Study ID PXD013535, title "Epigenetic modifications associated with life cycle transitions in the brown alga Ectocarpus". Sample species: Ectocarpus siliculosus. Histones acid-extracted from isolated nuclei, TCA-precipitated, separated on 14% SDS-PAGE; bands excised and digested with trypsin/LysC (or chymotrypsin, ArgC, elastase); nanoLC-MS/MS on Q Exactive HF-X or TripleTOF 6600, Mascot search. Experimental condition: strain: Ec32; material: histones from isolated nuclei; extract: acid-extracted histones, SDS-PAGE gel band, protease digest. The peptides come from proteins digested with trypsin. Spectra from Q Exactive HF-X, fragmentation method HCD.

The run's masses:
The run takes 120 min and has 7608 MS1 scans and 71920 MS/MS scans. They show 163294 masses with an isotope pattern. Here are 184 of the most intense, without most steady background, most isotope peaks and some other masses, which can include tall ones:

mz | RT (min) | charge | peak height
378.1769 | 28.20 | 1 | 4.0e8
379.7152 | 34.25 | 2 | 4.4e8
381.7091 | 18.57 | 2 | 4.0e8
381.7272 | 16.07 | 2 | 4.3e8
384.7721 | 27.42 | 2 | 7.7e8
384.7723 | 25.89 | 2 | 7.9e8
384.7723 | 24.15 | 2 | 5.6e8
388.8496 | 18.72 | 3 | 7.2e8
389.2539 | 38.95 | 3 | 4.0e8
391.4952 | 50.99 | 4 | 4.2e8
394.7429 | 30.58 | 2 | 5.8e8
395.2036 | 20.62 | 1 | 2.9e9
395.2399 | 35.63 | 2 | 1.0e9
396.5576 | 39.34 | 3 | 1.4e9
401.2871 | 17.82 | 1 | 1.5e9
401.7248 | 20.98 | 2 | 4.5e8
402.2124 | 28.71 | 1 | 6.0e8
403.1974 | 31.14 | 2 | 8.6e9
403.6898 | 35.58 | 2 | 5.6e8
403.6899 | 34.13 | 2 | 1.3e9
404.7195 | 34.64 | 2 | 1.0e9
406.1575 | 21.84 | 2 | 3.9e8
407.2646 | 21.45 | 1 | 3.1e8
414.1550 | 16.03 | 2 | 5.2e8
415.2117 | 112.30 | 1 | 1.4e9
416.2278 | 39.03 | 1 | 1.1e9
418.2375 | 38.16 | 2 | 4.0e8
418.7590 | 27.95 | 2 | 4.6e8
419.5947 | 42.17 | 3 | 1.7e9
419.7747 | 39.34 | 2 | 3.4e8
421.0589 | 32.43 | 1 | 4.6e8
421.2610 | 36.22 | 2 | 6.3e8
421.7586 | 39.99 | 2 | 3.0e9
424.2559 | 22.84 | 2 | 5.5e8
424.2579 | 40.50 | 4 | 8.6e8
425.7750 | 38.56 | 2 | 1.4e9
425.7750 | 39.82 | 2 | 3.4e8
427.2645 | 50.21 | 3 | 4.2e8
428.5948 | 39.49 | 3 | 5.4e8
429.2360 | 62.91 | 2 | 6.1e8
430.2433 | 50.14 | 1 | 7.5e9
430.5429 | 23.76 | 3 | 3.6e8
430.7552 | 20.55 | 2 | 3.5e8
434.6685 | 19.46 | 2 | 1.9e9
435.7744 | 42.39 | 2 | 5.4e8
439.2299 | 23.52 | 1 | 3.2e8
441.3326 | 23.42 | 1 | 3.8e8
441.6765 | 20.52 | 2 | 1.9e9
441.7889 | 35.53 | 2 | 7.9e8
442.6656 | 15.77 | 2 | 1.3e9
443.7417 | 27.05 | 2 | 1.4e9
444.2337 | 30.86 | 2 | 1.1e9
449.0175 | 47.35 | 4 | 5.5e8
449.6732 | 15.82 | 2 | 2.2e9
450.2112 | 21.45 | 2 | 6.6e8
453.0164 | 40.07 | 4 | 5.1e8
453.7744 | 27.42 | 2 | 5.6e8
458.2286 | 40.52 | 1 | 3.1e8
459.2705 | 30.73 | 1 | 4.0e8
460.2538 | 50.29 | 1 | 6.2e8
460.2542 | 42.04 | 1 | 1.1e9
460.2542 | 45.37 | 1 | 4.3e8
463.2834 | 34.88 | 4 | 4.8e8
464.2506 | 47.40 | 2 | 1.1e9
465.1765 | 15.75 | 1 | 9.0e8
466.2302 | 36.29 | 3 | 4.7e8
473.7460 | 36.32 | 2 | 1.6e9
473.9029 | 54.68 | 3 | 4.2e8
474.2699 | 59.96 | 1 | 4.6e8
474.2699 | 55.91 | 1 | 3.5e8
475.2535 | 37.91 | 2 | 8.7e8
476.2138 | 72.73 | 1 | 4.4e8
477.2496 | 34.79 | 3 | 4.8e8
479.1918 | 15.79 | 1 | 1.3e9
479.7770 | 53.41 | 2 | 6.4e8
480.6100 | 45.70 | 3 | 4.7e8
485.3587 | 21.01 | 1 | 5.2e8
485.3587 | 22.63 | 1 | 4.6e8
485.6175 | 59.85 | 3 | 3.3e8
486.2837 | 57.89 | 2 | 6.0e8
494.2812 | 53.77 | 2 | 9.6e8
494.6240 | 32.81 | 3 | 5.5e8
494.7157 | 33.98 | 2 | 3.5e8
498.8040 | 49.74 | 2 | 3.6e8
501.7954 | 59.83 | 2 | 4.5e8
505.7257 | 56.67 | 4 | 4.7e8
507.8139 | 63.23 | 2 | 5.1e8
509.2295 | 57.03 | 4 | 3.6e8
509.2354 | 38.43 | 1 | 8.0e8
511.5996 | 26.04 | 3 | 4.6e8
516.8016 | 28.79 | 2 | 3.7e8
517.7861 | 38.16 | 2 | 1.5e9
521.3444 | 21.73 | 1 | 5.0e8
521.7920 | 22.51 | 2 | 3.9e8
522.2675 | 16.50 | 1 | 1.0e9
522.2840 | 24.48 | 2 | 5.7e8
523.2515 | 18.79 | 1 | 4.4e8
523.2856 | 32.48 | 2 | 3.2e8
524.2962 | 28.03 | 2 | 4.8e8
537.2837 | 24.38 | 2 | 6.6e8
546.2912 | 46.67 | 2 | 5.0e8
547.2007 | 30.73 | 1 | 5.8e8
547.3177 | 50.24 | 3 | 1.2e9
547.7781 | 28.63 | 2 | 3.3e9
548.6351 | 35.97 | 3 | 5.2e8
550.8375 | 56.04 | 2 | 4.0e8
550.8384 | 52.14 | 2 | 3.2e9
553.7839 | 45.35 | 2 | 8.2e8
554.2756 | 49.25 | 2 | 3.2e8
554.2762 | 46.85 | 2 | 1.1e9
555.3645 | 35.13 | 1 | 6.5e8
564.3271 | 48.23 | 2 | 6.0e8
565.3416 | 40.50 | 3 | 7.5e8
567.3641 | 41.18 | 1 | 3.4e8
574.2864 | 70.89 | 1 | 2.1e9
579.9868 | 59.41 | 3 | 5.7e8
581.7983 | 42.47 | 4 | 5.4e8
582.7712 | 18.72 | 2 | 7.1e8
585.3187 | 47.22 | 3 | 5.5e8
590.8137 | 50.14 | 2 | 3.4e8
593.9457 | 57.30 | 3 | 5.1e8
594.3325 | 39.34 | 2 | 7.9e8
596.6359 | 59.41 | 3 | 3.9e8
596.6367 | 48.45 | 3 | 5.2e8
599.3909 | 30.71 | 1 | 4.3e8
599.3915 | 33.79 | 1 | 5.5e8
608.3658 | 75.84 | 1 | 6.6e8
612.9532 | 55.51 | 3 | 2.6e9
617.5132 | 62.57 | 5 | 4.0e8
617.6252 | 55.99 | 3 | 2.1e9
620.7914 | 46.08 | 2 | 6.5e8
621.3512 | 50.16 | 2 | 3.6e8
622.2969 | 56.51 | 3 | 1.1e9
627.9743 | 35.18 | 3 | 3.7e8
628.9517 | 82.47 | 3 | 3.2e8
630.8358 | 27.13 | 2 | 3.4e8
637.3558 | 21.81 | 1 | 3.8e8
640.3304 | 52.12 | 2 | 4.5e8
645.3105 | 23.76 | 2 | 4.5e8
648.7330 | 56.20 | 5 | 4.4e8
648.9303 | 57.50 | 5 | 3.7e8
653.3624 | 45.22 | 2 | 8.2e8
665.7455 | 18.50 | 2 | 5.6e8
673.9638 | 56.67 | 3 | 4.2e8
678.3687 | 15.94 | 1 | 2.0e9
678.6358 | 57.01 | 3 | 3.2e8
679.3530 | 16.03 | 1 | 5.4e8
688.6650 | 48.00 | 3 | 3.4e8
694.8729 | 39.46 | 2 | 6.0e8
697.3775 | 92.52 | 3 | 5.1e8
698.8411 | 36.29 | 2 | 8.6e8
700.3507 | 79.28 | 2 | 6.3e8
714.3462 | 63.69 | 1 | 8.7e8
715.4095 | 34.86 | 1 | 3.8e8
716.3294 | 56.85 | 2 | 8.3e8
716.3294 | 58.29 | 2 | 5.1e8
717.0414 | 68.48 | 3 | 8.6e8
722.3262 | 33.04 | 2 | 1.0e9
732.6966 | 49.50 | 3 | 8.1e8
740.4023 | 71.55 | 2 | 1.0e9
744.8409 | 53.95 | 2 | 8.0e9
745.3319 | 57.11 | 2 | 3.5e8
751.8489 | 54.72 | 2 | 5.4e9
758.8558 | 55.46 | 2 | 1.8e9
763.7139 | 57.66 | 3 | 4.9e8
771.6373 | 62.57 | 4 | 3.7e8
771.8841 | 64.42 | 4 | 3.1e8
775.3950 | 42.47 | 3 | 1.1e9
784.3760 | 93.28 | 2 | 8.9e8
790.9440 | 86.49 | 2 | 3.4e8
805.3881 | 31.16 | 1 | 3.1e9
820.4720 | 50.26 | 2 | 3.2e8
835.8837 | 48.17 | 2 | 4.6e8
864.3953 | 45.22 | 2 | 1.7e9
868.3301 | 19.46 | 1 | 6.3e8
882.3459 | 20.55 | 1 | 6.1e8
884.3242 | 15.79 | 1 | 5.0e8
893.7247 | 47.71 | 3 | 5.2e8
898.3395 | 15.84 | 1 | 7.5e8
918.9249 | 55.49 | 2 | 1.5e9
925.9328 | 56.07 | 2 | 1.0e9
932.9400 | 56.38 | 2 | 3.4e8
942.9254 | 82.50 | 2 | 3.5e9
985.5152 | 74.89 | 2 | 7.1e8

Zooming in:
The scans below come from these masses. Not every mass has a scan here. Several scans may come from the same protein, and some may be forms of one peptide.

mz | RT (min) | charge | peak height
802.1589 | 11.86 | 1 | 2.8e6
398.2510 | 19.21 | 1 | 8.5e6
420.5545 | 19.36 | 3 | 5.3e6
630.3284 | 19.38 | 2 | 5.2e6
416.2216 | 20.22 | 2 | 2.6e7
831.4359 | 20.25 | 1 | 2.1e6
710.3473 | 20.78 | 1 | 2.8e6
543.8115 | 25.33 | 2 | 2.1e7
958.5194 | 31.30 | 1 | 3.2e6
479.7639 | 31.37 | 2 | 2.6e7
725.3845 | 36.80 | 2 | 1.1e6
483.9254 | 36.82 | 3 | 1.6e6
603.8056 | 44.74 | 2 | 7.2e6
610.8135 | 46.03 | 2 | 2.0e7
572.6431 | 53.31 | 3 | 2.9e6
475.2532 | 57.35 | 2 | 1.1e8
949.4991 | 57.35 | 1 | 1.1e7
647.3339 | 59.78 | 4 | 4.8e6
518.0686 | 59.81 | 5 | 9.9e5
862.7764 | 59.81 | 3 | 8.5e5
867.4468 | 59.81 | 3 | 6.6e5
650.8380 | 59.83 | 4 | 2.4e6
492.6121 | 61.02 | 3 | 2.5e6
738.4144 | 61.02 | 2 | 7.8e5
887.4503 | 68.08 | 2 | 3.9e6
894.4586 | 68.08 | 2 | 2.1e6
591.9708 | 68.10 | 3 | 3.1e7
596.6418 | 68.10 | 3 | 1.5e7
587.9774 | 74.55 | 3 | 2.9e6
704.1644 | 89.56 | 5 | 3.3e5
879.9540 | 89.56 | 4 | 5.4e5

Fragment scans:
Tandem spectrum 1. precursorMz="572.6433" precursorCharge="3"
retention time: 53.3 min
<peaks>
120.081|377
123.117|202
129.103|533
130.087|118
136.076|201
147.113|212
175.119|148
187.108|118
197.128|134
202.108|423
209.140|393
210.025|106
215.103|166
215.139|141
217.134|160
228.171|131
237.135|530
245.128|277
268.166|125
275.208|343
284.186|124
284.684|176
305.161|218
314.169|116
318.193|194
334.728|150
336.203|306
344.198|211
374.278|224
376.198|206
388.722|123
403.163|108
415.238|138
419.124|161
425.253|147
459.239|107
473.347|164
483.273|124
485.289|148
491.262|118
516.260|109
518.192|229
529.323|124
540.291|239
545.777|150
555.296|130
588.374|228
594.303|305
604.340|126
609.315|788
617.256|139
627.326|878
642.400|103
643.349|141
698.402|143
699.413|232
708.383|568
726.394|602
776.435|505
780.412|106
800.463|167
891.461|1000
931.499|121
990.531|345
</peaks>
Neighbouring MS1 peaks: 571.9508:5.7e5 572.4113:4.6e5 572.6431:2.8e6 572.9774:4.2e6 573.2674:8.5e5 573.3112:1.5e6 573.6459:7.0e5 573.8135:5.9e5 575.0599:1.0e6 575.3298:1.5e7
Matches: {"HVVFGSVVDGMDVVKK": "99%"}
Marked peaks:
120.08	imm(F)
129.10	y1-H2O
130.09	y1-NH3
147.11	y1
187.11	internal SV
209.14	a2
215.10	internal VD
228.17	internal VK
237.14	b2
275.21	y2
305.16	b6-H2O²⁺
314.17	b6²⁺
318.19	b3-H2O
336.20	b3
374.28	y3
388.72	y7²⁺
403.16	internal VDGM
419.12	internal DGMD
473.35	y4
483.27	b4
540.29	b5
588.37	y5
609.32	b6-H2O
627.33	b6
698.40	a7
708.38	b7-H2O
726.39	b7
776.44	y7
891.46	y8
990.53	y9

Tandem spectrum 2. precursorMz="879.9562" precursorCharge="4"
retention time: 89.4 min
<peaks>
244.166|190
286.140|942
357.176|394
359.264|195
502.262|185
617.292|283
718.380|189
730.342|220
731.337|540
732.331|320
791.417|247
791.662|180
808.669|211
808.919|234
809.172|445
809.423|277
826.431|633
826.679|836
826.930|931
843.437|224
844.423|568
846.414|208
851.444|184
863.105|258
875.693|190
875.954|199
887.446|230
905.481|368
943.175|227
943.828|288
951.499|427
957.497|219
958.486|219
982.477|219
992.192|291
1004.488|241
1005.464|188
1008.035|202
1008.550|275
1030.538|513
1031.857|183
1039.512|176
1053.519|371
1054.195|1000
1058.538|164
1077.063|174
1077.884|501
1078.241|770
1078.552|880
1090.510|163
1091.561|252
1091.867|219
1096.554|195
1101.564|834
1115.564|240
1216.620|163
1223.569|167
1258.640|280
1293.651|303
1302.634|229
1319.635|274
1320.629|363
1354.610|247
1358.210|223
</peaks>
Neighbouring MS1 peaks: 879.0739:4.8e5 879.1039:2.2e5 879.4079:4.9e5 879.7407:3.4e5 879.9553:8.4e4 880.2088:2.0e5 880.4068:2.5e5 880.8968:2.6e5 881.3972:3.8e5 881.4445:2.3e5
Matches: {"DVAAADFIKAYAEHLKNTGRVELPSWC[+57.0215]DLVK": "90%"}
Marked peaks:
286.14	b3
357.18	b4
359.26	y3
617.29	y5-NH3
808.67	y28⁴⁺
808.92	y28⁴⁺ M+1
809.17	y28⁴⁺ M+2
809.42	y28⁴⁺ M+3
826.43	y29⁴⁺
826.68	y29⁴⁺ M+1
826.93	y29⁴⁺ M+2
875.69	precursor-NH3⁴⁺
887.45	y15²⁺
905.48	y23³⁺
943.18	y24³⁺
951.50	y16²⁺
992.19	y25³⁺
1004.49	y8
1008.04	y17²⁺
1030.54	y26³⁺
1053.52	b28³⁺
1054.20	y27³⁺
1077.88	y28³⁺
1101.56	y29³⁺
1293.65	y22²⁺

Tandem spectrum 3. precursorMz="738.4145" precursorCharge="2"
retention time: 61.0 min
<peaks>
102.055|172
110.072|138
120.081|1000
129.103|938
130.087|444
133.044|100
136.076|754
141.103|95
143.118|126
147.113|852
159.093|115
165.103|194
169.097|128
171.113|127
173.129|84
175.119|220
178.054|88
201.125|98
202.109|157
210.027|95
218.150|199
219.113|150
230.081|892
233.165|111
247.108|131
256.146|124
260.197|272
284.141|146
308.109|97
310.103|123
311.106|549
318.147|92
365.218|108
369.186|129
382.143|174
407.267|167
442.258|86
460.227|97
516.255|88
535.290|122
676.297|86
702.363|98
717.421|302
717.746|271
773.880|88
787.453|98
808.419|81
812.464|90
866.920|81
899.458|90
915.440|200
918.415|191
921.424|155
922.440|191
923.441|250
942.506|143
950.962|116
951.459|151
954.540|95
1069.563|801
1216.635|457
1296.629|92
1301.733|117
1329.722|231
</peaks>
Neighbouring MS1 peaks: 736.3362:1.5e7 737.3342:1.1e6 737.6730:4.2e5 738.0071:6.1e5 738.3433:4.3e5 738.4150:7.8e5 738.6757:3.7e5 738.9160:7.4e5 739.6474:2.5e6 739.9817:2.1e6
Matches: {"GITVRDVAAADFIK": "99%"}
Marked peaks:
120.08	imm(F)
129.10	y1-H2O
130.09	y1-NH3
143.12	a2
147.11	y1
171.11	b2
260.20	y2
407.27	y3
442.26	b9²⁺
535.29	b11²⁺
812.46	b8
954.54	b10
1069.56	b11
1216.64	b12
1301.73	a13
1329.72	b13

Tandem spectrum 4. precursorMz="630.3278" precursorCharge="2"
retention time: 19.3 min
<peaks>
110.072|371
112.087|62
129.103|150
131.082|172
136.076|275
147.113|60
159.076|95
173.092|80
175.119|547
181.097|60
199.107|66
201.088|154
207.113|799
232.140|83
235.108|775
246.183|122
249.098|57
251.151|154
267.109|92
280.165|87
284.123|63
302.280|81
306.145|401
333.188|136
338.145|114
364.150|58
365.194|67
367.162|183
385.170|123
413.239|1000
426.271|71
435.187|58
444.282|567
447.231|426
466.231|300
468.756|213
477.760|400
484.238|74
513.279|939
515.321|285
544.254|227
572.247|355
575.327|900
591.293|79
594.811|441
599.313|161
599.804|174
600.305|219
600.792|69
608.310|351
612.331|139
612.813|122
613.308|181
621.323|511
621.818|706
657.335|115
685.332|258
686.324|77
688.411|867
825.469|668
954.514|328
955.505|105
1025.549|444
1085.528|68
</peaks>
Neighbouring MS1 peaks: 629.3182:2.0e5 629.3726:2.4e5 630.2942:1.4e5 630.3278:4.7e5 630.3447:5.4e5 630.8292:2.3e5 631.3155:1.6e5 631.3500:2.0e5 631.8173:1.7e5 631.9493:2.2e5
Matches: {"AYAEHLKNTGR": "99%"}
Marked peaks:
110.07	imm(H)
112.09	imm(R-NH3)
131.08	internal TG-CO
136.08	imm(Y)
159.08	internal TG
173.09	internal AE-CO
175.12	y1
201.09	internal AE
207.11	a2
232.14	y2
235.11	b2
249.10	internal EH-H2O
251.15	internal HL
267.11	internal EH
306.15	b3
333.19	y3
338.15	internal AEH
364.15	internal YAE
413.24	y7²⁺
435.19	b4
447.23	y4
468.76	y8-H2O²⁺
477.76	y8²⁺
513.28	y9²⁺
544.25	a5
572.25	b5
575.33	y5
594.81	y10²⁺
621.32	precursor-H2O²⁺
621.82	precursor-NH3²⁺
657.34	a6
685.33	b6
688.41	y6
825.47	y7
954.51	y8
1025.55	y9

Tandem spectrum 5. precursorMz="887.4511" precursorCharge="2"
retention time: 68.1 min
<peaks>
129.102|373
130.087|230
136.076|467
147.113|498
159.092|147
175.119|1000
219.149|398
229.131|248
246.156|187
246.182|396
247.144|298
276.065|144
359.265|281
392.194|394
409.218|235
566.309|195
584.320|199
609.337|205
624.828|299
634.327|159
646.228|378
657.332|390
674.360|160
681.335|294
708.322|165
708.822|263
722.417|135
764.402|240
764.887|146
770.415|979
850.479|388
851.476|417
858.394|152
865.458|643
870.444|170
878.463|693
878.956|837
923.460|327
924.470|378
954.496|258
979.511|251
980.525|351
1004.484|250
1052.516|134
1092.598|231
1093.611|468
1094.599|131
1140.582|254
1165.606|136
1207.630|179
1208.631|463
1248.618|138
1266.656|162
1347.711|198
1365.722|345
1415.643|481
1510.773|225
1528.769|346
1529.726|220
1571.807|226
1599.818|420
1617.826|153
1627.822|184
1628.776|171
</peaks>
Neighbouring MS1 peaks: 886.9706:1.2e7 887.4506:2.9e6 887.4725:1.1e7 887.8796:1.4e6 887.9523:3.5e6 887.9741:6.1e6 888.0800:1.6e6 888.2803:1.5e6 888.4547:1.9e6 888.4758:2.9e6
Matches: {"NTGRVELPSWC[+57.0215]DLVK": "99%"}
Marked peaks:
129.10	y1-H2O
130.09	y1-NH3
147.11	y1
159.09	imm(W)
246.18	y2
359.27	y3
634.33	y5
646.23	internal PSWC[+57.0215]D
657.33	b6
708.32	b12²⁺
708.82	b12²⁺ M+1
770.42	b7
954.50	b9
1004.48	y8
1140.58	b10
1415.64	b12
Further peaks fit a co-eluting peptide: VFYRDIEQLTVYAR/2 at m/z 886.97, with y1 175.12, y2 246.16, b2 247.14, y3 409.22, b4 566.31, y5 609.34, b5 681.34, y6 722.42, y7 850.48, b7 923.46, y10 1207.63

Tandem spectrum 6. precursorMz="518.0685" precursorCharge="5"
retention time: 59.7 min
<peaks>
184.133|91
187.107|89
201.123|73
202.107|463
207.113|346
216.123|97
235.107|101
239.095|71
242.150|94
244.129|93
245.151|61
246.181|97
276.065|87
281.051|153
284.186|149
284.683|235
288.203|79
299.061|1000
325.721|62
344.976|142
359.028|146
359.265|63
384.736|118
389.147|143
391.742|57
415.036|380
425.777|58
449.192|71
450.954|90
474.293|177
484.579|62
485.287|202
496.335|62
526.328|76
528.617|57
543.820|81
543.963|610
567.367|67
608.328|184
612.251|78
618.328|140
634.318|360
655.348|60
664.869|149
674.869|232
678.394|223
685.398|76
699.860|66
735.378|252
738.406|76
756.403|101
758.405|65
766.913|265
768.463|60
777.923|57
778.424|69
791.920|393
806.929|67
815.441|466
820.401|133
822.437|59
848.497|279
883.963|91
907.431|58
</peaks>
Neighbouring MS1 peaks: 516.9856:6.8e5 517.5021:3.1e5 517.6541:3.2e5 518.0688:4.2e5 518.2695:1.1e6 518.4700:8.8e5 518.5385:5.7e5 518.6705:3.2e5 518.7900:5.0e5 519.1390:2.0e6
Relative to scan 5, this peptide measures about 812.42 Da heavier. Recurring here: scan 5's y2, y3 and y5.
Matches: {"AYAEHLKNTGRVELPSWC[+57.0215]DLVK": "90%"}
Marked peaks:
207.11	a2
235.11	b2
246.18	y2
359.27	y3
389.15	internal C[+57.0215]DL
474.29	y4
634.32	y5
735.38	b13²⁺
791.92	b14²⁺
820.40	y6
883.96	b16²⁺
907.43	y7

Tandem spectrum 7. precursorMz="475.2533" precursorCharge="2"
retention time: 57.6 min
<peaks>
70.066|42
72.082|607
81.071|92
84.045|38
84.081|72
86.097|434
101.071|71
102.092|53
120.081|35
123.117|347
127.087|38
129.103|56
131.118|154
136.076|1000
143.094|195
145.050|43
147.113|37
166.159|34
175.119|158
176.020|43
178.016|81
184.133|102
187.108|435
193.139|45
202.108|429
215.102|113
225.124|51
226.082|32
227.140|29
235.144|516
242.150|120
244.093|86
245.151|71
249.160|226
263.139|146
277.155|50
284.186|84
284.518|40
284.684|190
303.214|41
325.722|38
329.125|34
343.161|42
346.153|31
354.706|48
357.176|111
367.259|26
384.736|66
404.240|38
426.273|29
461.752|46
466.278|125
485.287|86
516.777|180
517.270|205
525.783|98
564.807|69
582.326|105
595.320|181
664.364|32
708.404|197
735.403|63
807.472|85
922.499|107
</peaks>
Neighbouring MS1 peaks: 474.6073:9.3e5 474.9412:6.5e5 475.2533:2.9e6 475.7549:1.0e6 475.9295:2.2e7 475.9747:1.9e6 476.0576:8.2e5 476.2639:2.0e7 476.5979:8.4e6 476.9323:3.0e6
Matches: {"DVAAADFIK": "98%"}
Marked peaks:
72.08	imm(V)
84.08	imm(K-NH3)
86.10	imm(L/I)
120.08	imm(F)
129.10	y1-H2O
147.11	y1
187.11	a2
215.10	b2
242.15	internal VAA
357.18	b4
664.36	y6
735.40	y7
Further peaks fit a co-eluting peptide: VYLQDVLEYKR/3 at m/z 475.93, with y1 175.12, b2 263.14, y2 303.21, y3 466.28, y4 595.32, y5 708.40, y6 807.47, y7 922.50

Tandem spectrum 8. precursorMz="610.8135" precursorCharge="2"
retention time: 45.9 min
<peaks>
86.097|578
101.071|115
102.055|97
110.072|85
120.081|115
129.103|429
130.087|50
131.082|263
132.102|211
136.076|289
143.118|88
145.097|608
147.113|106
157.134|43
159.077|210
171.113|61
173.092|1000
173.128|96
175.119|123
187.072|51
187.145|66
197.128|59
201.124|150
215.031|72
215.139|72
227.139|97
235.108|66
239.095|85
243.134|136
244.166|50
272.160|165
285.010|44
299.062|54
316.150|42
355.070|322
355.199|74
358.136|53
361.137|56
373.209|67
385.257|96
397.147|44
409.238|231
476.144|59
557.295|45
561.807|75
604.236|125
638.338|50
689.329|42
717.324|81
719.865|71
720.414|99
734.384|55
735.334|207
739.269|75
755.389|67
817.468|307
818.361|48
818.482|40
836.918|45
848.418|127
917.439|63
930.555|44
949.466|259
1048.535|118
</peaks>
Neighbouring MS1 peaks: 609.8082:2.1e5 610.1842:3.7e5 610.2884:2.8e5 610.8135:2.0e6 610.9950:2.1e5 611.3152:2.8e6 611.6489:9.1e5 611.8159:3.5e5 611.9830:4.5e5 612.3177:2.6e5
Matches: {"TAVTIK[+14.0157]DC[+57.0215]GEL": "99%"}
Marked peaks:
86.10	imm(L/I)
102.06	imm(E)
132.10	y1
143.12	internal AV-CO
145.10	a2
171.11	internal AV
173.09	b2
173.13	internal VT-CO
187.07	internal GE
187.15	internal TI-CO
197.13	internal TI-H2O
201.12	internal VT
215.14	internal TI
243.13	y2-H2O
244.17	a3
272.16	b3
355.20	b4-H2O
373.21	b4
717.32	y6-H2O
735.33	y6
848.42	y7
949.47	y8
1048.54	y9
Further peaks fit a co-eluting peptide: SASDLANQDLPPTHPIR/3 at m/z 611.31, with b2 159.08, y1 175.12, b4 361.14, y3 385.26, y6 720.41, y7 817.47, y8 930.56

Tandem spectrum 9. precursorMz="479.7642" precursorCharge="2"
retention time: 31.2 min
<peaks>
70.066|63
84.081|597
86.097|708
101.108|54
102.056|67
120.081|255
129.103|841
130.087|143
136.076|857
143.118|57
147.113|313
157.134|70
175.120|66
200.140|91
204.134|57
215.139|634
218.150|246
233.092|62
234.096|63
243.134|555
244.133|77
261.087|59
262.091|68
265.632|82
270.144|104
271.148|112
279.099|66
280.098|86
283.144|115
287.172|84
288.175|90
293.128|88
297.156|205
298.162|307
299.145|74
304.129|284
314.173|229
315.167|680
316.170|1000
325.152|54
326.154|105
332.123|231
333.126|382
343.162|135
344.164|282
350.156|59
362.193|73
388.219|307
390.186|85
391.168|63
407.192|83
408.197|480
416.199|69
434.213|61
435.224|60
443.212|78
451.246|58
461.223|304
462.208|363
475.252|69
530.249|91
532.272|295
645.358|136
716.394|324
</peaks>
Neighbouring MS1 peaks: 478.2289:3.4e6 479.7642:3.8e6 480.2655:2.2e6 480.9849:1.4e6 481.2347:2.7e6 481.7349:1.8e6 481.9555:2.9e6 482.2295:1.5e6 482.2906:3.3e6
Matches: {"LEALGSPSGK": "99%"}
Marked peaks:
70.07	imm(P)
84.08	imm(K-NH3)
86.10	imm(L/I)
101.11	imm(K)
102.06	imm(E)
129.10	y1-H2O
130.09	y1-NH3
147.11	y1
204.13	y2
215.14	a2
243.13	b2
314.17	b3
388.22	y4
475.25	y5
532.27	y6
645.36	y7
716.39	y8

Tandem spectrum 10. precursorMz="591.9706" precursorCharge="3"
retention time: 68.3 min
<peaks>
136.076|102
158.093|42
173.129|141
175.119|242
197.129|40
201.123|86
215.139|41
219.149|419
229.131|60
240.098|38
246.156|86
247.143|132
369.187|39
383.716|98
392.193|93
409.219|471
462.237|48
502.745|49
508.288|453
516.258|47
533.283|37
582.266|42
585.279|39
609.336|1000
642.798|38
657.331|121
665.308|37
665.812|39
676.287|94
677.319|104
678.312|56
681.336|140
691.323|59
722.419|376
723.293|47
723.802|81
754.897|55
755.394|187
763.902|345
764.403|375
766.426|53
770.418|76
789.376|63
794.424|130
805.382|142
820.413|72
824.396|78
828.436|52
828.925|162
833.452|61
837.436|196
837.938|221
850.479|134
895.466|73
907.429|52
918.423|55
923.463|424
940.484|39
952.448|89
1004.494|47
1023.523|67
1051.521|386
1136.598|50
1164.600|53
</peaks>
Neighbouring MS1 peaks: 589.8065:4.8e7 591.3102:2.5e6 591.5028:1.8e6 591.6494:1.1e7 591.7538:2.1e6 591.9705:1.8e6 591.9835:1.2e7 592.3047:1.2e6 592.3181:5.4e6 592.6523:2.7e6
The same neutral mass as scan 5, in a different charge state and at about the same time. Shared peaks include that scan's b6, b7 and y8.
Matches: {"NTGRVELPSWC[+57.0215]DLVK": "90%"}
Marked peaks:
502.75	y8²⁺
657.33	b6
770.42	b7
805.38	b14-H2O²⁺
820.41	y6
907.43	y7
1004.49	y8
Further peaks fit a co-eluting peptide: VFYRDIEQLTVYAR/3 at m/z 591.65, with y1 175.12, y2 246.16, b2 247.14, y3 409.22, y4 508.29, y5 609.34, b5 681.34, y6 722.42, b6 794.42, y7 850.48, b7 923.46, b8 1051.52, b9 1164.60

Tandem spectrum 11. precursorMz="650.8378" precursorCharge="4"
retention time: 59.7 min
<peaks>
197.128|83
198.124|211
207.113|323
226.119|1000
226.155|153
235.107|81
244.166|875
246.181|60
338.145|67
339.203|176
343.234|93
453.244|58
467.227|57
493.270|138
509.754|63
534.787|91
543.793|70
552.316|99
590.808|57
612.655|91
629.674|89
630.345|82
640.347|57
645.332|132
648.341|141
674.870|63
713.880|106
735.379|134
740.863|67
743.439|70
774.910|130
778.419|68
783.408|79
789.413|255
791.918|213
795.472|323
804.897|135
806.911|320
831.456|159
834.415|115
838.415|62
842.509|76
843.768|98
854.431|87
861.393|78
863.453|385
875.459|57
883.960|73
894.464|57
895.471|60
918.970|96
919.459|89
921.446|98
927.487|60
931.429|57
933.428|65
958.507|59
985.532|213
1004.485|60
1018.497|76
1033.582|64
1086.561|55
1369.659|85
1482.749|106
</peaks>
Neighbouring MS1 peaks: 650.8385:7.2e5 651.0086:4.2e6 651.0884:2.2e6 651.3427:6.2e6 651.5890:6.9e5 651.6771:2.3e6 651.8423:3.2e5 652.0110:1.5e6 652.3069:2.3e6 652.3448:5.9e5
Against scan 6, this peptide measures about 14.02 Da heavier. Recurring here: scan 6's b2, b13²⁺, b14²⁺ and b16²⁺. Shifted by that mass: that scan's y5 to 648.34, y6 to 834.42, y7 to 921.45.
Matches: {"AYAEHLKNTGRVELPSWC[+57.0215]DLVK[+14.0157]": "80%", "AYAEHLKNTGRVELPSWC[+57.0215]D[+14.0157]LVK": "10%"}
The site of the modification is ambiguous.
Marked peaks for the first candidate:
207.11	a2
235.11	b2
338.15	internal AEH
509.75	y8²⁺
648.34	y5
735.38	b13²⁺
783.41	b14-NH3²⁺
789.41	y20³⁺
791.92	b14²⁺
834.42	y6
843.77	y21³⁺
875.46	b16-NH3²⁺
883.96	b16²⁺
894.46	y15²⁺
921.45	y7
958.51	y16²⁺
1018.50	y8

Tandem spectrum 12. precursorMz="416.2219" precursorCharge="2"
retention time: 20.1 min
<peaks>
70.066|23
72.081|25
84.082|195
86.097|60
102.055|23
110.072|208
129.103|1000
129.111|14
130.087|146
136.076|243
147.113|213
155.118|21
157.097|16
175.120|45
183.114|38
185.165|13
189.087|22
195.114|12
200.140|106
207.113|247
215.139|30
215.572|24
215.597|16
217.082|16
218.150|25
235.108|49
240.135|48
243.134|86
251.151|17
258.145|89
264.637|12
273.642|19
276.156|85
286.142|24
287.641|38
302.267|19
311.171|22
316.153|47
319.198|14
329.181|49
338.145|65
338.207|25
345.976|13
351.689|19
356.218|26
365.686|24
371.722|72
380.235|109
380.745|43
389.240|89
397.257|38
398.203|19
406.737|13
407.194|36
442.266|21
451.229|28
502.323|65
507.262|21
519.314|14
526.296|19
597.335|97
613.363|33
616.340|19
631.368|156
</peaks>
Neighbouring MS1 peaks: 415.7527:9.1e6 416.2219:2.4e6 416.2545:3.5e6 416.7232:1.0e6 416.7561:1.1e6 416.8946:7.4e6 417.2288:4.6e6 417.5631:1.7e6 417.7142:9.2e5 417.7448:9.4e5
Against scan 4, this peptide measures about 428.21 Da lighter. The peaks in common include that scan's b2. Moved by the same mass: scan 4's y5 to 147.11 (y1 here), y7 to 397.26 (y3 here), y8 to 526.30 (y4 here), y9 to 597.34 (y5 here).
Matches: {"AYAEHLK": "85%"}
Marked peaks:
84.08	imm(K-NH3)
86.10	imm(L/I)
102.06	imm(E)
110.07	imm(H)
129.10	y1-H2O
130.09	y1-NH3
136.08	imm(Y)
147.11	y1
207.11	a2
235.11	b2
338.15	internal AEH
380.24	y3-NH3
397.26	y3
451.23	internal AEHL
526.30	y4
597.34	y5

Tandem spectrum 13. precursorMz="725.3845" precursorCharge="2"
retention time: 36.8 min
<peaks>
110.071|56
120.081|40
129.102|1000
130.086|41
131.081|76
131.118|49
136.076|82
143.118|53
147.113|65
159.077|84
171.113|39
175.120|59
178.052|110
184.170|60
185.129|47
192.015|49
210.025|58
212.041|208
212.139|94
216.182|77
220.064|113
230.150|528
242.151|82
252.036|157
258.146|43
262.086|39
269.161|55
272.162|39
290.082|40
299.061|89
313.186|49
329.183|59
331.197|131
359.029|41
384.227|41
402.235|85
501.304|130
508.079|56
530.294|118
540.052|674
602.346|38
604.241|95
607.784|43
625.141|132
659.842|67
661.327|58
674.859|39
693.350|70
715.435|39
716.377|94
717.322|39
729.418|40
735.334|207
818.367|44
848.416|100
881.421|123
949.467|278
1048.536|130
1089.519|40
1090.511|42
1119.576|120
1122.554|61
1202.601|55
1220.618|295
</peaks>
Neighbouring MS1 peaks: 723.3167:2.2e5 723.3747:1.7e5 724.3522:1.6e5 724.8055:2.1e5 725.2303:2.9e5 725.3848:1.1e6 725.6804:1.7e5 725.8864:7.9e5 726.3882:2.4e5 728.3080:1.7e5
Relative to scan 8, this peptide measures about 229.14 Da heavier. Recurring here: that scan's y6, y7, y8 and y9. Shifted by that mass: scan 8's b2 to 402.24 (b4 here), b3 to 501.30 (b5 here), b4 to 602.35 (b6 here).
Matches: {"TKTAVTIK[+14.0157]DC[+57.0215]GEL": "99%"}
Marked peaks:
212.14	b2-H2O
230.15	b2
272.16	internal TAV
313.19	b3-H2O
331.20	b3
384.23	b4-H2O
402.24	b4
501.30	b5
602.35	b6
659.84	b12²⁺
674.86	y12²⁺
715.44	b7
716.38	precursor-H2O²⁺
717.32	y6-H2O
735.33	y6
848.42	y7
949.47	y8
1048.54	y9
1119.58	y10
1202.60	y11-H2O
1220.62	y11

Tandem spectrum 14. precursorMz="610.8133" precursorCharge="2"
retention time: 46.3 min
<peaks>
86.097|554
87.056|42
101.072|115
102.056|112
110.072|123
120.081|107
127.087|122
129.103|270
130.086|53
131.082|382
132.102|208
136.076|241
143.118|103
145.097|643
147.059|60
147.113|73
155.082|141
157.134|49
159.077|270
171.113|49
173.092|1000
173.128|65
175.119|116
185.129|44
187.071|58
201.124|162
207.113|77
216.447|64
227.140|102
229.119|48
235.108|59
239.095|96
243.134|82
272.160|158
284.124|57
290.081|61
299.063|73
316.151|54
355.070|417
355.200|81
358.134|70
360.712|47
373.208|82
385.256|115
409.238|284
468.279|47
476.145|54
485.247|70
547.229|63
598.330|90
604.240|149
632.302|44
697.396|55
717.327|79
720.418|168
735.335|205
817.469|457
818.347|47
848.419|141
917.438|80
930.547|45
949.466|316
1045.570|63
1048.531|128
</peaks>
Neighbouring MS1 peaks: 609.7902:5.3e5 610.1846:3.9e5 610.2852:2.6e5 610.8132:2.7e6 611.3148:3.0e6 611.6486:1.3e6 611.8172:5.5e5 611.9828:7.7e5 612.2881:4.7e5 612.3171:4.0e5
The same precursor as scan 8 and at about the same time. Recurring here: that scan's b2, b3, b4, y1, y6, y7, y8 and y9.
Matches: {"TAVTIK[+14.0157]DC[+57.0215]GEL": "99%"}
Marked peaks:
86.10	imm(L/I)
102.06	imm(E)
132.10	y1
143.12	internal AV-CO
145.10	a2
155.08	b2-H2O
171.11	internal AV
173.09	b2
173.13	internal VT-CO
187.07	internal GE
201.12	internal VT
243.13	y2-H2O
272.16	b3
355.20	b4-H2O
373.21	b4
468.28	b5-H2O
717.33	y6-H2O
735.34	y6
848.42	y7
949.47	y8
1048.53	y9
Further peaks fit a co-eluting peptide: SASDLANQDLPPTHPIR/3 at m/z 611.31, with b2 159.08, y1 175.12, y3 385.26, y6 720.42, y7 817.47, y8 930.55

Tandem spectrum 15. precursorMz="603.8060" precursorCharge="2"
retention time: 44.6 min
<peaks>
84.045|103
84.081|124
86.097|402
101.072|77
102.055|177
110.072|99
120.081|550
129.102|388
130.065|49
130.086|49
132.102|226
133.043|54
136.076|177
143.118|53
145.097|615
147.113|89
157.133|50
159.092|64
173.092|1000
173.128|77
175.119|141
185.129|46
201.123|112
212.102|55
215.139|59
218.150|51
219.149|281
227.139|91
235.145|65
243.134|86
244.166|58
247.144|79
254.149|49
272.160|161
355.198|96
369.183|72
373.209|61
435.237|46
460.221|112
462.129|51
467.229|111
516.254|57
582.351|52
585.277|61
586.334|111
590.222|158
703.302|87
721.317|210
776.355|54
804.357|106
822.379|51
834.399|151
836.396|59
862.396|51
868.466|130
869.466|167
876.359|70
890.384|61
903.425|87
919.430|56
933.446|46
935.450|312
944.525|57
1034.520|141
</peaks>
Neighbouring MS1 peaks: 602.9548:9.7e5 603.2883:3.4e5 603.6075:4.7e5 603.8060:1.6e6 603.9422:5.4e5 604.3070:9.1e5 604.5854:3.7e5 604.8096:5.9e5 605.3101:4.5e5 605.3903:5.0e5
Against scan 14, this peptide measures about 14.01 Da lighter. Shared peaks include that scan's b2, b3, b4 and y1. Shifted by that mass: that scan's y6 to 721.32, y7 to 834.40, y8 to 935.45, y9 to 1034.52.
Matches: {"TAVTIKDC[+57.0215]GEL": "99%"}
Marked peaks:
84.05	imm(E-H2O)
84.08	imm(K-NH3)
86.10	imm(L/I)
102.06	imm(E)
132.10	y1
133.04	imm(C(cam))
145.10	a2
173.09	b2
173.13	internal VT-CO
201.12	internal VT
215.14	internal TI
243.13	y2-H2O
244.17	a3
254.15	b3-H2O
272.16	b3
355.20	b4-H2O
373.21	b4
462.13	internal DC[+57.0215]GE
703.30	y6-H2O
721.32	y6
834.40	y7
935.45	y8
1034.52	y9

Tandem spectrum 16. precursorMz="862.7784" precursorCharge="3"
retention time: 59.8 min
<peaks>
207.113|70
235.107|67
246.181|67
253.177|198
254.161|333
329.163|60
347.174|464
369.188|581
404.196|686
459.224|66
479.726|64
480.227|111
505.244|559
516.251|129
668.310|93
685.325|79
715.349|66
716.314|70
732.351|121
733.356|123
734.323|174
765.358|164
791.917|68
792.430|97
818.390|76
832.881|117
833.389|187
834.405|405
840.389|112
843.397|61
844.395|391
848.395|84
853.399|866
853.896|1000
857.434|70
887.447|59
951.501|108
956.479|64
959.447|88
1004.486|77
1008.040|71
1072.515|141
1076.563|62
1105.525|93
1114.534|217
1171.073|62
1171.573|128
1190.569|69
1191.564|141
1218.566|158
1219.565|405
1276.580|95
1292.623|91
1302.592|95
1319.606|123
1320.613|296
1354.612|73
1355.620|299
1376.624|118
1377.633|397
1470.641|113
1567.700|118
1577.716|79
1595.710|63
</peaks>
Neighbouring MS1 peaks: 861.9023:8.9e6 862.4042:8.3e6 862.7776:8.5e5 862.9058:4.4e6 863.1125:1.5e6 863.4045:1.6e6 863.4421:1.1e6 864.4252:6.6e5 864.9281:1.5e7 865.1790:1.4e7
The same neutral mass as scan 6, in a different charge state and at about the same time. The peaks in common include scan 6's b2, b14²⁺ and y2.
Matches: {"AYAEHLKNTGRVELPSWC[+57.0215]DLVK": "90%"}
Marked peaks:
207.11	a2
235.11	b2
246.18	y2
685.33	b6
791.92	b14²⁺
887.45	y15²⁺
951.50	y16²⁺
1004.49	y8
1008.04	y17²⁺
1076.56	y18²⁺
1105.53	b19-H2O²⁺
1114.53	b19²⁺
1171.07	b20²⁺
1171.57	b20²⁺ M+1

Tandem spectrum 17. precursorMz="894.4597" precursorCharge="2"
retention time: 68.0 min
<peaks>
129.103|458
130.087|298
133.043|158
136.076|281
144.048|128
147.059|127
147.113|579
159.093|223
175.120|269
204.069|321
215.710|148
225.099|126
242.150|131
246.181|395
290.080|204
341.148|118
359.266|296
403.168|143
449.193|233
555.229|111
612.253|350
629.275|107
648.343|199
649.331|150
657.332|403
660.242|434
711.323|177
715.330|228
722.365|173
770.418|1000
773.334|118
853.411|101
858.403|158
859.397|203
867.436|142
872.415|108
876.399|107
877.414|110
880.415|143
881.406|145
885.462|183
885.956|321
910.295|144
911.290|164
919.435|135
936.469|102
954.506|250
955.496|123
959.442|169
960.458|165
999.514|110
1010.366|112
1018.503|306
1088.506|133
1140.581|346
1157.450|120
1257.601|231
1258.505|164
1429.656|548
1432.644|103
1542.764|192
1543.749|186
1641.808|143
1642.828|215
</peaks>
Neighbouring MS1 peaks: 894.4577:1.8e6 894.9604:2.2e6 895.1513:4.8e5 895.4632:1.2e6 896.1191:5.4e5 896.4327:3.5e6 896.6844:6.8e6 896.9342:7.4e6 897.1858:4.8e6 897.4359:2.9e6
Relative to scan 10, the neutral mass is about 14.01 Da heavier. Recurring here: scan 10's b6 and b7. Shifted by that mass: scan 10's y8 to 1018.50.
Matches: {"NTGRVELPSWC[+71.0371]DLVK": "75%"}
Marked peaks:
129.10	y1-H2O
130.09	y1-NH3
147.11	y1
159.09	imm(W)
246.18	y2
290.08	internal C[+71.0371]D
359.27	y3
403.17	internal C[+71.0371]DL
648.34	y5
657.33	b6
660.24	internal PSWC[+71.0371]D
715.33	b12²⁺
770.42	b7
773.33	internal PSWC[+71.0371]DL
885.46	precursor-H2O²⁺
885.96	precursor-NH3²⁺
954.51	b9
1018.50	y8
1140.58	b10
1429.66	b12
1641.81	b14

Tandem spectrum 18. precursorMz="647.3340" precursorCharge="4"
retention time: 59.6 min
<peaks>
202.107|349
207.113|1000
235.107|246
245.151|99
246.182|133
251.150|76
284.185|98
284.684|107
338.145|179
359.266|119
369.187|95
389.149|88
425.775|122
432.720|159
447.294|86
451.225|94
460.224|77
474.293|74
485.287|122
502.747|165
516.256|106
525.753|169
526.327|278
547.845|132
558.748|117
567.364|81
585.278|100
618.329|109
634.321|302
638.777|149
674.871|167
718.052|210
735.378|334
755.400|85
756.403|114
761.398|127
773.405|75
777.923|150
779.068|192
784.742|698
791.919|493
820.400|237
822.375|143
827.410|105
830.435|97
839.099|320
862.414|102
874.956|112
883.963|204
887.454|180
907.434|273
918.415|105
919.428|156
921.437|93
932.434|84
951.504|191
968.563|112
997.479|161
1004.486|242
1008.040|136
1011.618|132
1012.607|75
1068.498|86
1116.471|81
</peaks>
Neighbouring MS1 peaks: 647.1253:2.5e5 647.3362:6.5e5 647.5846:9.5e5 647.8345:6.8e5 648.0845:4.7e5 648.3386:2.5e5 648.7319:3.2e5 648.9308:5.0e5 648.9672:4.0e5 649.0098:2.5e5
Same neutral mass as scan 6, in a different charge state and at about the same time. The peaks in common include that scan's b14²⁺, b16²⁺, y2, y3, y4, y5, y6 and y7.
Matches: {"AYAEHLKNTGRVELPSWC[+57.0215]DLVK": "99%"}
Marked peaks:
207.11	a2
235.11	b2
246.18	y2
251.15	internal HL
338.15	internal AEH
359.27	y3
389.15	internal C[+57.0215]DL
474.29	y4
502.75	y8²⁺
634.32	y5
718.05	y18³⁺
735.38	b13²⁺
784.74	y20³⁺
791.92	b14²⁺
820.40	y6
830.44	y14²⁺
839.10	y21³⁺
874.96	b16-H2O²⁺
883.96	b16²⁺
887.45	y15²⁺
907.43	y7
951.50	y16²⁺
1004.49	y8
1008.04	y17²⁺

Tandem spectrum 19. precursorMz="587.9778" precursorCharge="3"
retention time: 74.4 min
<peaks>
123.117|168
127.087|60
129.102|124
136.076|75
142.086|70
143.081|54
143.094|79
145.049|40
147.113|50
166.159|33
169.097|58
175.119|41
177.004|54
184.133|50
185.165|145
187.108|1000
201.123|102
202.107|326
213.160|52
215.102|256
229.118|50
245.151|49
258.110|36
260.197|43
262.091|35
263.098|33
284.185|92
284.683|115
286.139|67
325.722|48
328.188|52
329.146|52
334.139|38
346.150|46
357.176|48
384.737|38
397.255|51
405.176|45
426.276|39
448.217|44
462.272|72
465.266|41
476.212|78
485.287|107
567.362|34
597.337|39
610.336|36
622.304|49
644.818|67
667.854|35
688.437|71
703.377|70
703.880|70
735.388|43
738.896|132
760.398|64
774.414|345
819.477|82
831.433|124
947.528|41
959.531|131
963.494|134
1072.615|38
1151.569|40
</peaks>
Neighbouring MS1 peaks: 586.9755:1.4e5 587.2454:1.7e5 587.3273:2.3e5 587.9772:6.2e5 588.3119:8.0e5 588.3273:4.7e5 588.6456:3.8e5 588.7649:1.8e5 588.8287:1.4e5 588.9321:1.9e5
Compared with scan 7, this peptide measures about 812.42 Da heavier. The peaks in common include that scan's b2, b4 and y1.
Matches: {"DVAAADFIKAYAEHLK": "99%"}
Marked peaks:
129.10	y1-H2O
136.08	imm(Y)
143.08	internal AA
147.11	y1
187.11	a2
215.10	b2
258.11	internal AAD
260.20	y2
286.14	b3
329.15	internal AAAD
334.14	internal ADF
357.18	b4
397.26	y3
405.18	internal AADF
597.34	y5
667.85	y11²⁺
703.38	y12²⁺
703.88	y12²⁺ M+1
738.90	y13²⁺
760.40	y6
774.41	y14²⁺
831.43	y7
959.53	y8
1072.62	y9
Further peaks fit a co-eluting peptide: VIDLIC[+57.0215]PFAK/2 at m/z 588.33, with b2 213.16, b3 328.19, y4 462.27, y5 622.30, y6 735.39, y8 963.49

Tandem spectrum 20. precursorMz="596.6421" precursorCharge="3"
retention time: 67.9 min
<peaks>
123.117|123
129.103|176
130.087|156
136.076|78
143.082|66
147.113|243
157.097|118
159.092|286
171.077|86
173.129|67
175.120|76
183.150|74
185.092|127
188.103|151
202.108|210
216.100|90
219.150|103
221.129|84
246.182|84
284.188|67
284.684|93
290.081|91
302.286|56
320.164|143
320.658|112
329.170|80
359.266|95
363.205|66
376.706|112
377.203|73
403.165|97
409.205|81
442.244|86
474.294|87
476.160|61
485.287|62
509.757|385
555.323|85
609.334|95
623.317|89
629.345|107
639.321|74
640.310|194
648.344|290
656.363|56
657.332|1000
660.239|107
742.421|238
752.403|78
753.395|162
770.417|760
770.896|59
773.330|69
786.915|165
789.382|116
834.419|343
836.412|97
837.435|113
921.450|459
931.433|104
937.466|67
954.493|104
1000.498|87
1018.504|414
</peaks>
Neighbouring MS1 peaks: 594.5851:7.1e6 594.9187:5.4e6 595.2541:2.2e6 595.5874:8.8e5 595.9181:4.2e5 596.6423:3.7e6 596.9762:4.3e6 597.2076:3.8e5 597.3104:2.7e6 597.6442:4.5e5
Relative to scan 10, this peptide measures about 14.01 Da heavier. Recurring here: that scan's b6 and b7. Shifted by that mass, divided by the ion's charge: that scan's y6 to 834.42, y7 to 921.45, y8 to 1018.50, y8²⁺ to 509.76.
Matches: {"NTGRVELPSWC[+71.0371]DLVK": "90%"}
Marked peaks:
129.10	y1-H2O
130.09	y1-NH3
147.11	y1
157.10	internal PS-CO
159.09	imm(W)
185.09	internal PS
188.10	a2
216.10	b2
246.18	y2
290.08	internal C[+71.0371]D
320.16	b6-H2O²⁺
320.66	b6-NH3²⁺
329.17	b6²⁺
359.27	y3
376.71	b7-H2O²⁺
377.20	b7-NH3²⁺
403.17	internal C[+71.0371]DL
442.24	internal GRVE
474.29	y4
476.16	internal WC[+71.0371]D
509.76	y8²⁺
639.32	b6-H2O
640.31	b6-NH3
648.34	y5
657.33	b6
742.42	a7
752.40	b7-H2O
753.40	b7-NH3
770.42	b7
773.33	internal PSWC[+71.0371]DL
786.92	y13²⁺
834.42	y6
837.44	y14²⁺
921.45	y7
1000.50	y8-H2O
1018.50	y8

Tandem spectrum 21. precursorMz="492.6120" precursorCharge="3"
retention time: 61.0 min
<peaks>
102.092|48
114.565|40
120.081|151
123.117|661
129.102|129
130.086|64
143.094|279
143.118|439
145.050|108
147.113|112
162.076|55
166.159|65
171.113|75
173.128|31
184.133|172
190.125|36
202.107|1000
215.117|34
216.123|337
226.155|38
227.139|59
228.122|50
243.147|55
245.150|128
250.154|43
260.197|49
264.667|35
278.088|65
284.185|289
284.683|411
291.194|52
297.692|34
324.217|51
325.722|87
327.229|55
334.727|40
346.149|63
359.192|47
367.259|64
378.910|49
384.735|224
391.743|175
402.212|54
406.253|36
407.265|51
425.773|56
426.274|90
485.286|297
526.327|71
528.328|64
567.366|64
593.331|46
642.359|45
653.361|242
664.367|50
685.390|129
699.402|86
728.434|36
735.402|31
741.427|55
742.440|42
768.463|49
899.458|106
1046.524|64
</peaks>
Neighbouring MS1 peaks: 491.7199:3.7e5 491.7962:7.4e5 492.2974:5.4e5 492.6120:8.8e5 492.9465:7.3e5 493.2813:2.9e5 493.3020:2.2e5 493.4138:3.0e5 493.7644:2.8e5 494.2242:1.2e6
The same neutral mass as scan 3, in a different charge state and at about the same time. The peaks in common include that scan's b2, y1, y2 and y3.
Matches: {"GITVRDVAAADFIK": "99%"}
Marked peaks:
120.08	imm(F)
129.10	y1-H2O
130.09	y1-NH3
143.12	a2
147.11	y1
171.11	b2
260.20	y2
407.27	y3
593.33	y5
642.36	b6
653.36	y12²⁺
664.37	y6
735.40	y7
741.43	b7

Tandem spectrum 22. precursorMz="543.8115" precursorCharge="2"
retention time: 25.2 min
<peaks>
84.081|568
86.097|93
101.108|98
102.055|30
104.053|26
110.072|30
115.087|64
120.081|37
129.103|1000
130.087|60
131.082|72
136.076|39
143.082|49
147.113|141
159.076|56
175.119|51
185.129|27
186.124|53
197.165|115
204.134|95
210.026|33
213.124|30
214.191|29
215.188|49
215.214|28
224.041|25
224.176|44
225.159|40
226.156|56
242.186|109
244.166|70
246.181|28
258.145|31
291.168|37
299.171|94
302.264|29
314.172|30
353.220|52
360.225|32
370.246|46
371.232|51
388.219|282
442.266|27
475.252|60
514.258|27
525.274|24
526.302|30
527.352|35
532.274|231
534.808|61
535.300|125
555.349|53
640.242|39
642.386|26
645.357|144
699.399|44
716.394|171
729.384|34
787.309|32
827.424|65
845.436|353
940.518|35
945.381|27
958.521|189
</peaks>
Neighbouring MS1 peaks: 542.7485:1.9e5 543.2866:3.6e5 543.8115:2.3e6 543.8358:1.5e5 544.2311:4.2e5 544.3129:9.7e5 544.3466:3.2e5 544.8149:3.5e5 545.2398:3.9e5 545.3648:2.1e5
Compared with scan 9, this peptide measures about 128.09 Da heavier. Shared peaks include scan 9's y1, y2, y4, y5, y6, y7 and y8. Moved by the same mass: that scan's b2 to 371.23 (b3 here), b3 to 442.27 (b4 here).
Matches: {"KLEALGSPSGK": "99%"}
Marked peaks:
84.08	imm(K-NH3)
86.10	imm(L/I)
101.11	a1
102.06	imm(E)
129.10	y1-H2O
130.09	y1-NH3
147.11	y1
185.13	internal AL
186.12	y2-H2O
204.13	y2
214.19	a2
224.18	b2-H2O
225.16	b2-NH3
242.19	b2
258.15	internal LGS
291.17	y3
314.17	internal LEA
353.22	b3-H2O
371.23	b3
388.22	y4
442.27	b4
475.25	y5
514.26	y6-H2O
527.35	a5
532.27	y6
534.81	precursor-H2O²⁺
535.30	precursor-NH3²⁺
555.35	b5
645.36	y7
699.40	b7
716.39	y8
827.42	y9-H2O
845.44	y9
940.52	b10
958.52	y10

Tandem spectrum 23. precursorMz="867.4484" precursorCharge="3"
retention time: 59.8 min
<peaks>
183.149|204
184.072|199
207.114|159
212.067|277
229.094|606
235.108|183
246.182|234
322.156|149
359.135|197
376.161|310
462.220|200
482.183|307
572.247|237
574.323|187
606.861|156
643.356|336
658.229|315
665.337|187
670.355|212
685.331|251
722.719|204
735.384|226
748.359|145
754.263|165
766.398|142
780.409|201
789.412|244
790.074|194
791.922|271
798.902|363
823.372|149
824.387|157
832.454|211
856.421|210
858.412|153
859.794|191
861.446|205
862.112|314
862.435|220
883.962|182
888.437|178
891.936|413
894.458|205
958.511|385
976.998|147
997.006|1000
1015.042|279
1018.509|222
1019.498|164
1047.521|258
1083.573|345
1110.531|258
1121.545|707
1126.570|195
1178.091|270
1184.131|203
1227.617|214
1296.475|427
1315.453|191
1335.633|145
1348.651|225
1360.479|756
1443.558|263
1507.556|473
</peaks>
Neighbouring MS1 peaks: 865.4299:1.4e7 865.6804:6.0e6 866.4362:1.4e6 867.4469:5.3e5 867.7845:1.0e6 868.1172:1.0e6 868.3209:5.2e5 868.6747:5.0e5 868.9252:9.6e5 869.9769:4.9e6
Relative to scan 16, the neutral mass is about 14.01 Da heavier. Recurring here: that scan's b2, b6, b14²⁺ and y2. Moved by the same mass, divided by the ion's charge: scan 16's b19²⁺ to 1121.55, b20²⁺ to 1178.09, y8 to 1018.51, y15²⁺ to 894.46, y16²⁺ to 958.51.
Matches: {"AYAEHLKNTGRVELPSWC[+57.0215]D[+14.0157]LVK": "85%", "AYAEHLKNTGRVELPSWC[+57.0215]DLVK[+14.0157]": "10%"}
The site of the modification is ambiguous.
Marked peaks for the first candidate:
207.11	a2
235.11	b2
246.18	y2
572.25	b5
685.33	b6
735.38	b13²⁺
789.41	y20³⁺
791.92	b14²⁺
861.45	precursor-H2O³⁺
883.96	b16²⁺
894.46	y15²⁺
958.51	y16²⁺
977.00	b17²⁺
1015.04	y17²⁺
1018.51	y8
1083.57	y18²⁺
1121.55	b19²⁺
1178.09	b20²⁺
1227.62	b21²⁺

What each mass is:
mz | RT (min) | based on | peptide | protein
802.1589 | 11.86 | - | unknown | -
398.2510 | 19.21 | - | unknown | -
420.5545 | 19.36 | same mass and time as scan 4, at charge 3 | AYAEHLKNTGR | 40S ribosomal protein S19 (D7FP92)
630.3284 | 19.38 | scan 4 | AYAEHLKNTGR | 40S ribosomal protein S19 (D7FP92)
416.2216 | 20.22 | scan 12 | AYAEHLK | 40S ribosomal protein S19 (D7FP92)
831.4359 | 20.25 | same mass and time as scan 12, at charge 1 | AYAEHLK | 40S ribosomal protein S19 (D7FP92)
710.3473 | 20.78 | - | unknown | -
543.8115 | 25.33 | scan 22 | KLEALGSPSGK | Peptidyl-prolyl cis-trans isomerase (D7FHE4)
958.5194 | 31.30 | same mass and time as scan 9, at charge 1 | LEALGSPSGK | Peptidyl-prolyl cis-trans isomerase (D7FHE4)
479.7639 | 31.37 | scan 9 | LEALGSPSGK | Peptidyl-prolyl cis-trans isomerase (D7FHE4)
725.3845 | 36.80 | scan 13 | TKTAVTIK[+14.0157]DC[+57.0215]GEL | Peptidyl-prolyl cis-trans isomerase (D7FHE4)
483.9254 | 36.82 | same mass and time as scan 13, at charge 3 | TKTAVTIK[+14.0157]DC[+57.0215]GEL | Peptidyl-prolyl cis-trans isomerase (D7FHE4)
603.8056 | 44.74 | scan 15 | TAVTIKDC[+57.0215]GEL | Peptidyl-prolyl cis-trans isomerase (D7FHE4)
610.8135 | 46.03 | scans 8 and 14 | TAVTIK[+14.0157]DC[+57.0215]GEL | Peptidyl-prolyl cis-trans isomerase (D7FHE4)
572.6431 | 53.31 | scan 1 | HVVFGSVVDGMDVVKK | Peptidyl-prolyl cis-trans isomerase (D7FHE4)
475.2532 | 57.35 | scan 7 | DVAAADFIK | 40S ribosomal protein S19 (D7FP92)
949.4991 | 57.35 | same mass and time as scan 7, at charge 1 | DVAAADFIK | 40S ribosomal protein S19 (D7FP92)
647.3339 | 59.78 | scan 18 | AYAEHLKNTGRVELPSWC[+57.0215]DLVK | 40S ribosomal protein S19 (D7FP92)
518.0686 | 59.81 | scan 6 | AYAEHLKNTGRVELPSWC[+57.0215]DLVK | 40S ribosomal protein S19 (D7FP92)
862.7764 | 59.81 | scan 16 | AYAEHLKNTGRVELPSWC[+57.0215]DLVK | 40S ribosomal protein S19 (D7FP92)
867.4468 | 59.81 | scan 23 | AYAEHLKNTGRVELPSWC[+57.0215]D[+14.0157]LVK (site uncertain) | 40S ribosomal protein S19 (D7FP92)
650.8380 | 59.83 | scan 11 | AYAEHLKNTGRVELPSWC[+57.0215]DLVK[+14.0157] (site uncertain) | 40S ribosomal protein S19 (D7FP92)
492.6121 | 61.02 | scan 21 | GITVRDVAAADFIK | 40S ribosomal protein S19 (D7FP92)
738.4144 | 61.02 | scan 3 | GITVRDVAAADFIK | 40S ribosomal protein S19 (D7FP92)
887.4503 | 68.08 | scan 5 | NTGRVELPSWC[+57.0215]DLVK | 40S ribosomal protein S19 (D7FP92)
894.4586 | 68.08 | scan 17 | NTGRVELPSWC[+71.0371]DLVK (uncertain) | 40S ribosomal protein S19 (D7FP92), if the peptide is right
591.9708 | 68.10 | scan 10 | NTGRVELPSWC[+57.0215]DLVK | 40S ribosomal protein S19 (D7FP92)
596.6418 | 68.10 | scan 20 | NTGRVELPSWC[+71.0371]DLVK | 40S ribosomal protein S19 (D7FP92)
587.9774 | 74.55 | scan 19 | DVAAADFIKAYAEHLK | 40S ribosomal protein S19 (D7FP92)
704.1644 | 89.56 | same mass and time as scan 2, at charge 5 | DVAAADFIKAYAEHLKNTGRVELPSWC[+57.0215]DLVK | 40S ribosomal protein S19 (D7FP92)
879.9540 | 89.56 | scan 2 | DVAAADFIKAYAEHLKNTGRVELPSWC[+57.0215]DLVK | 40S ribosomal protein S19 (D7FP92)

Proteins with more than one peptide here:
- Scans 1, 8, 9, 13, 14, 15 and 22: 5 peptides of Peptidyl-prolyl cis-trans isomerase (Esi_0107_0076, D7FHE4). These scans cover residues 142-180 of its 180 residues.
- Scans 2, 3, 4, 5, 6, 7, 10, 11, 12, 16, 18, 19, 20, 21 and 23: 8 peptides of 40S ribosomal protein S19 (Esi_0187_0055, D7FP92). These scans cover residues 8-43 of its 148 residues. Scan 17 may belong here too.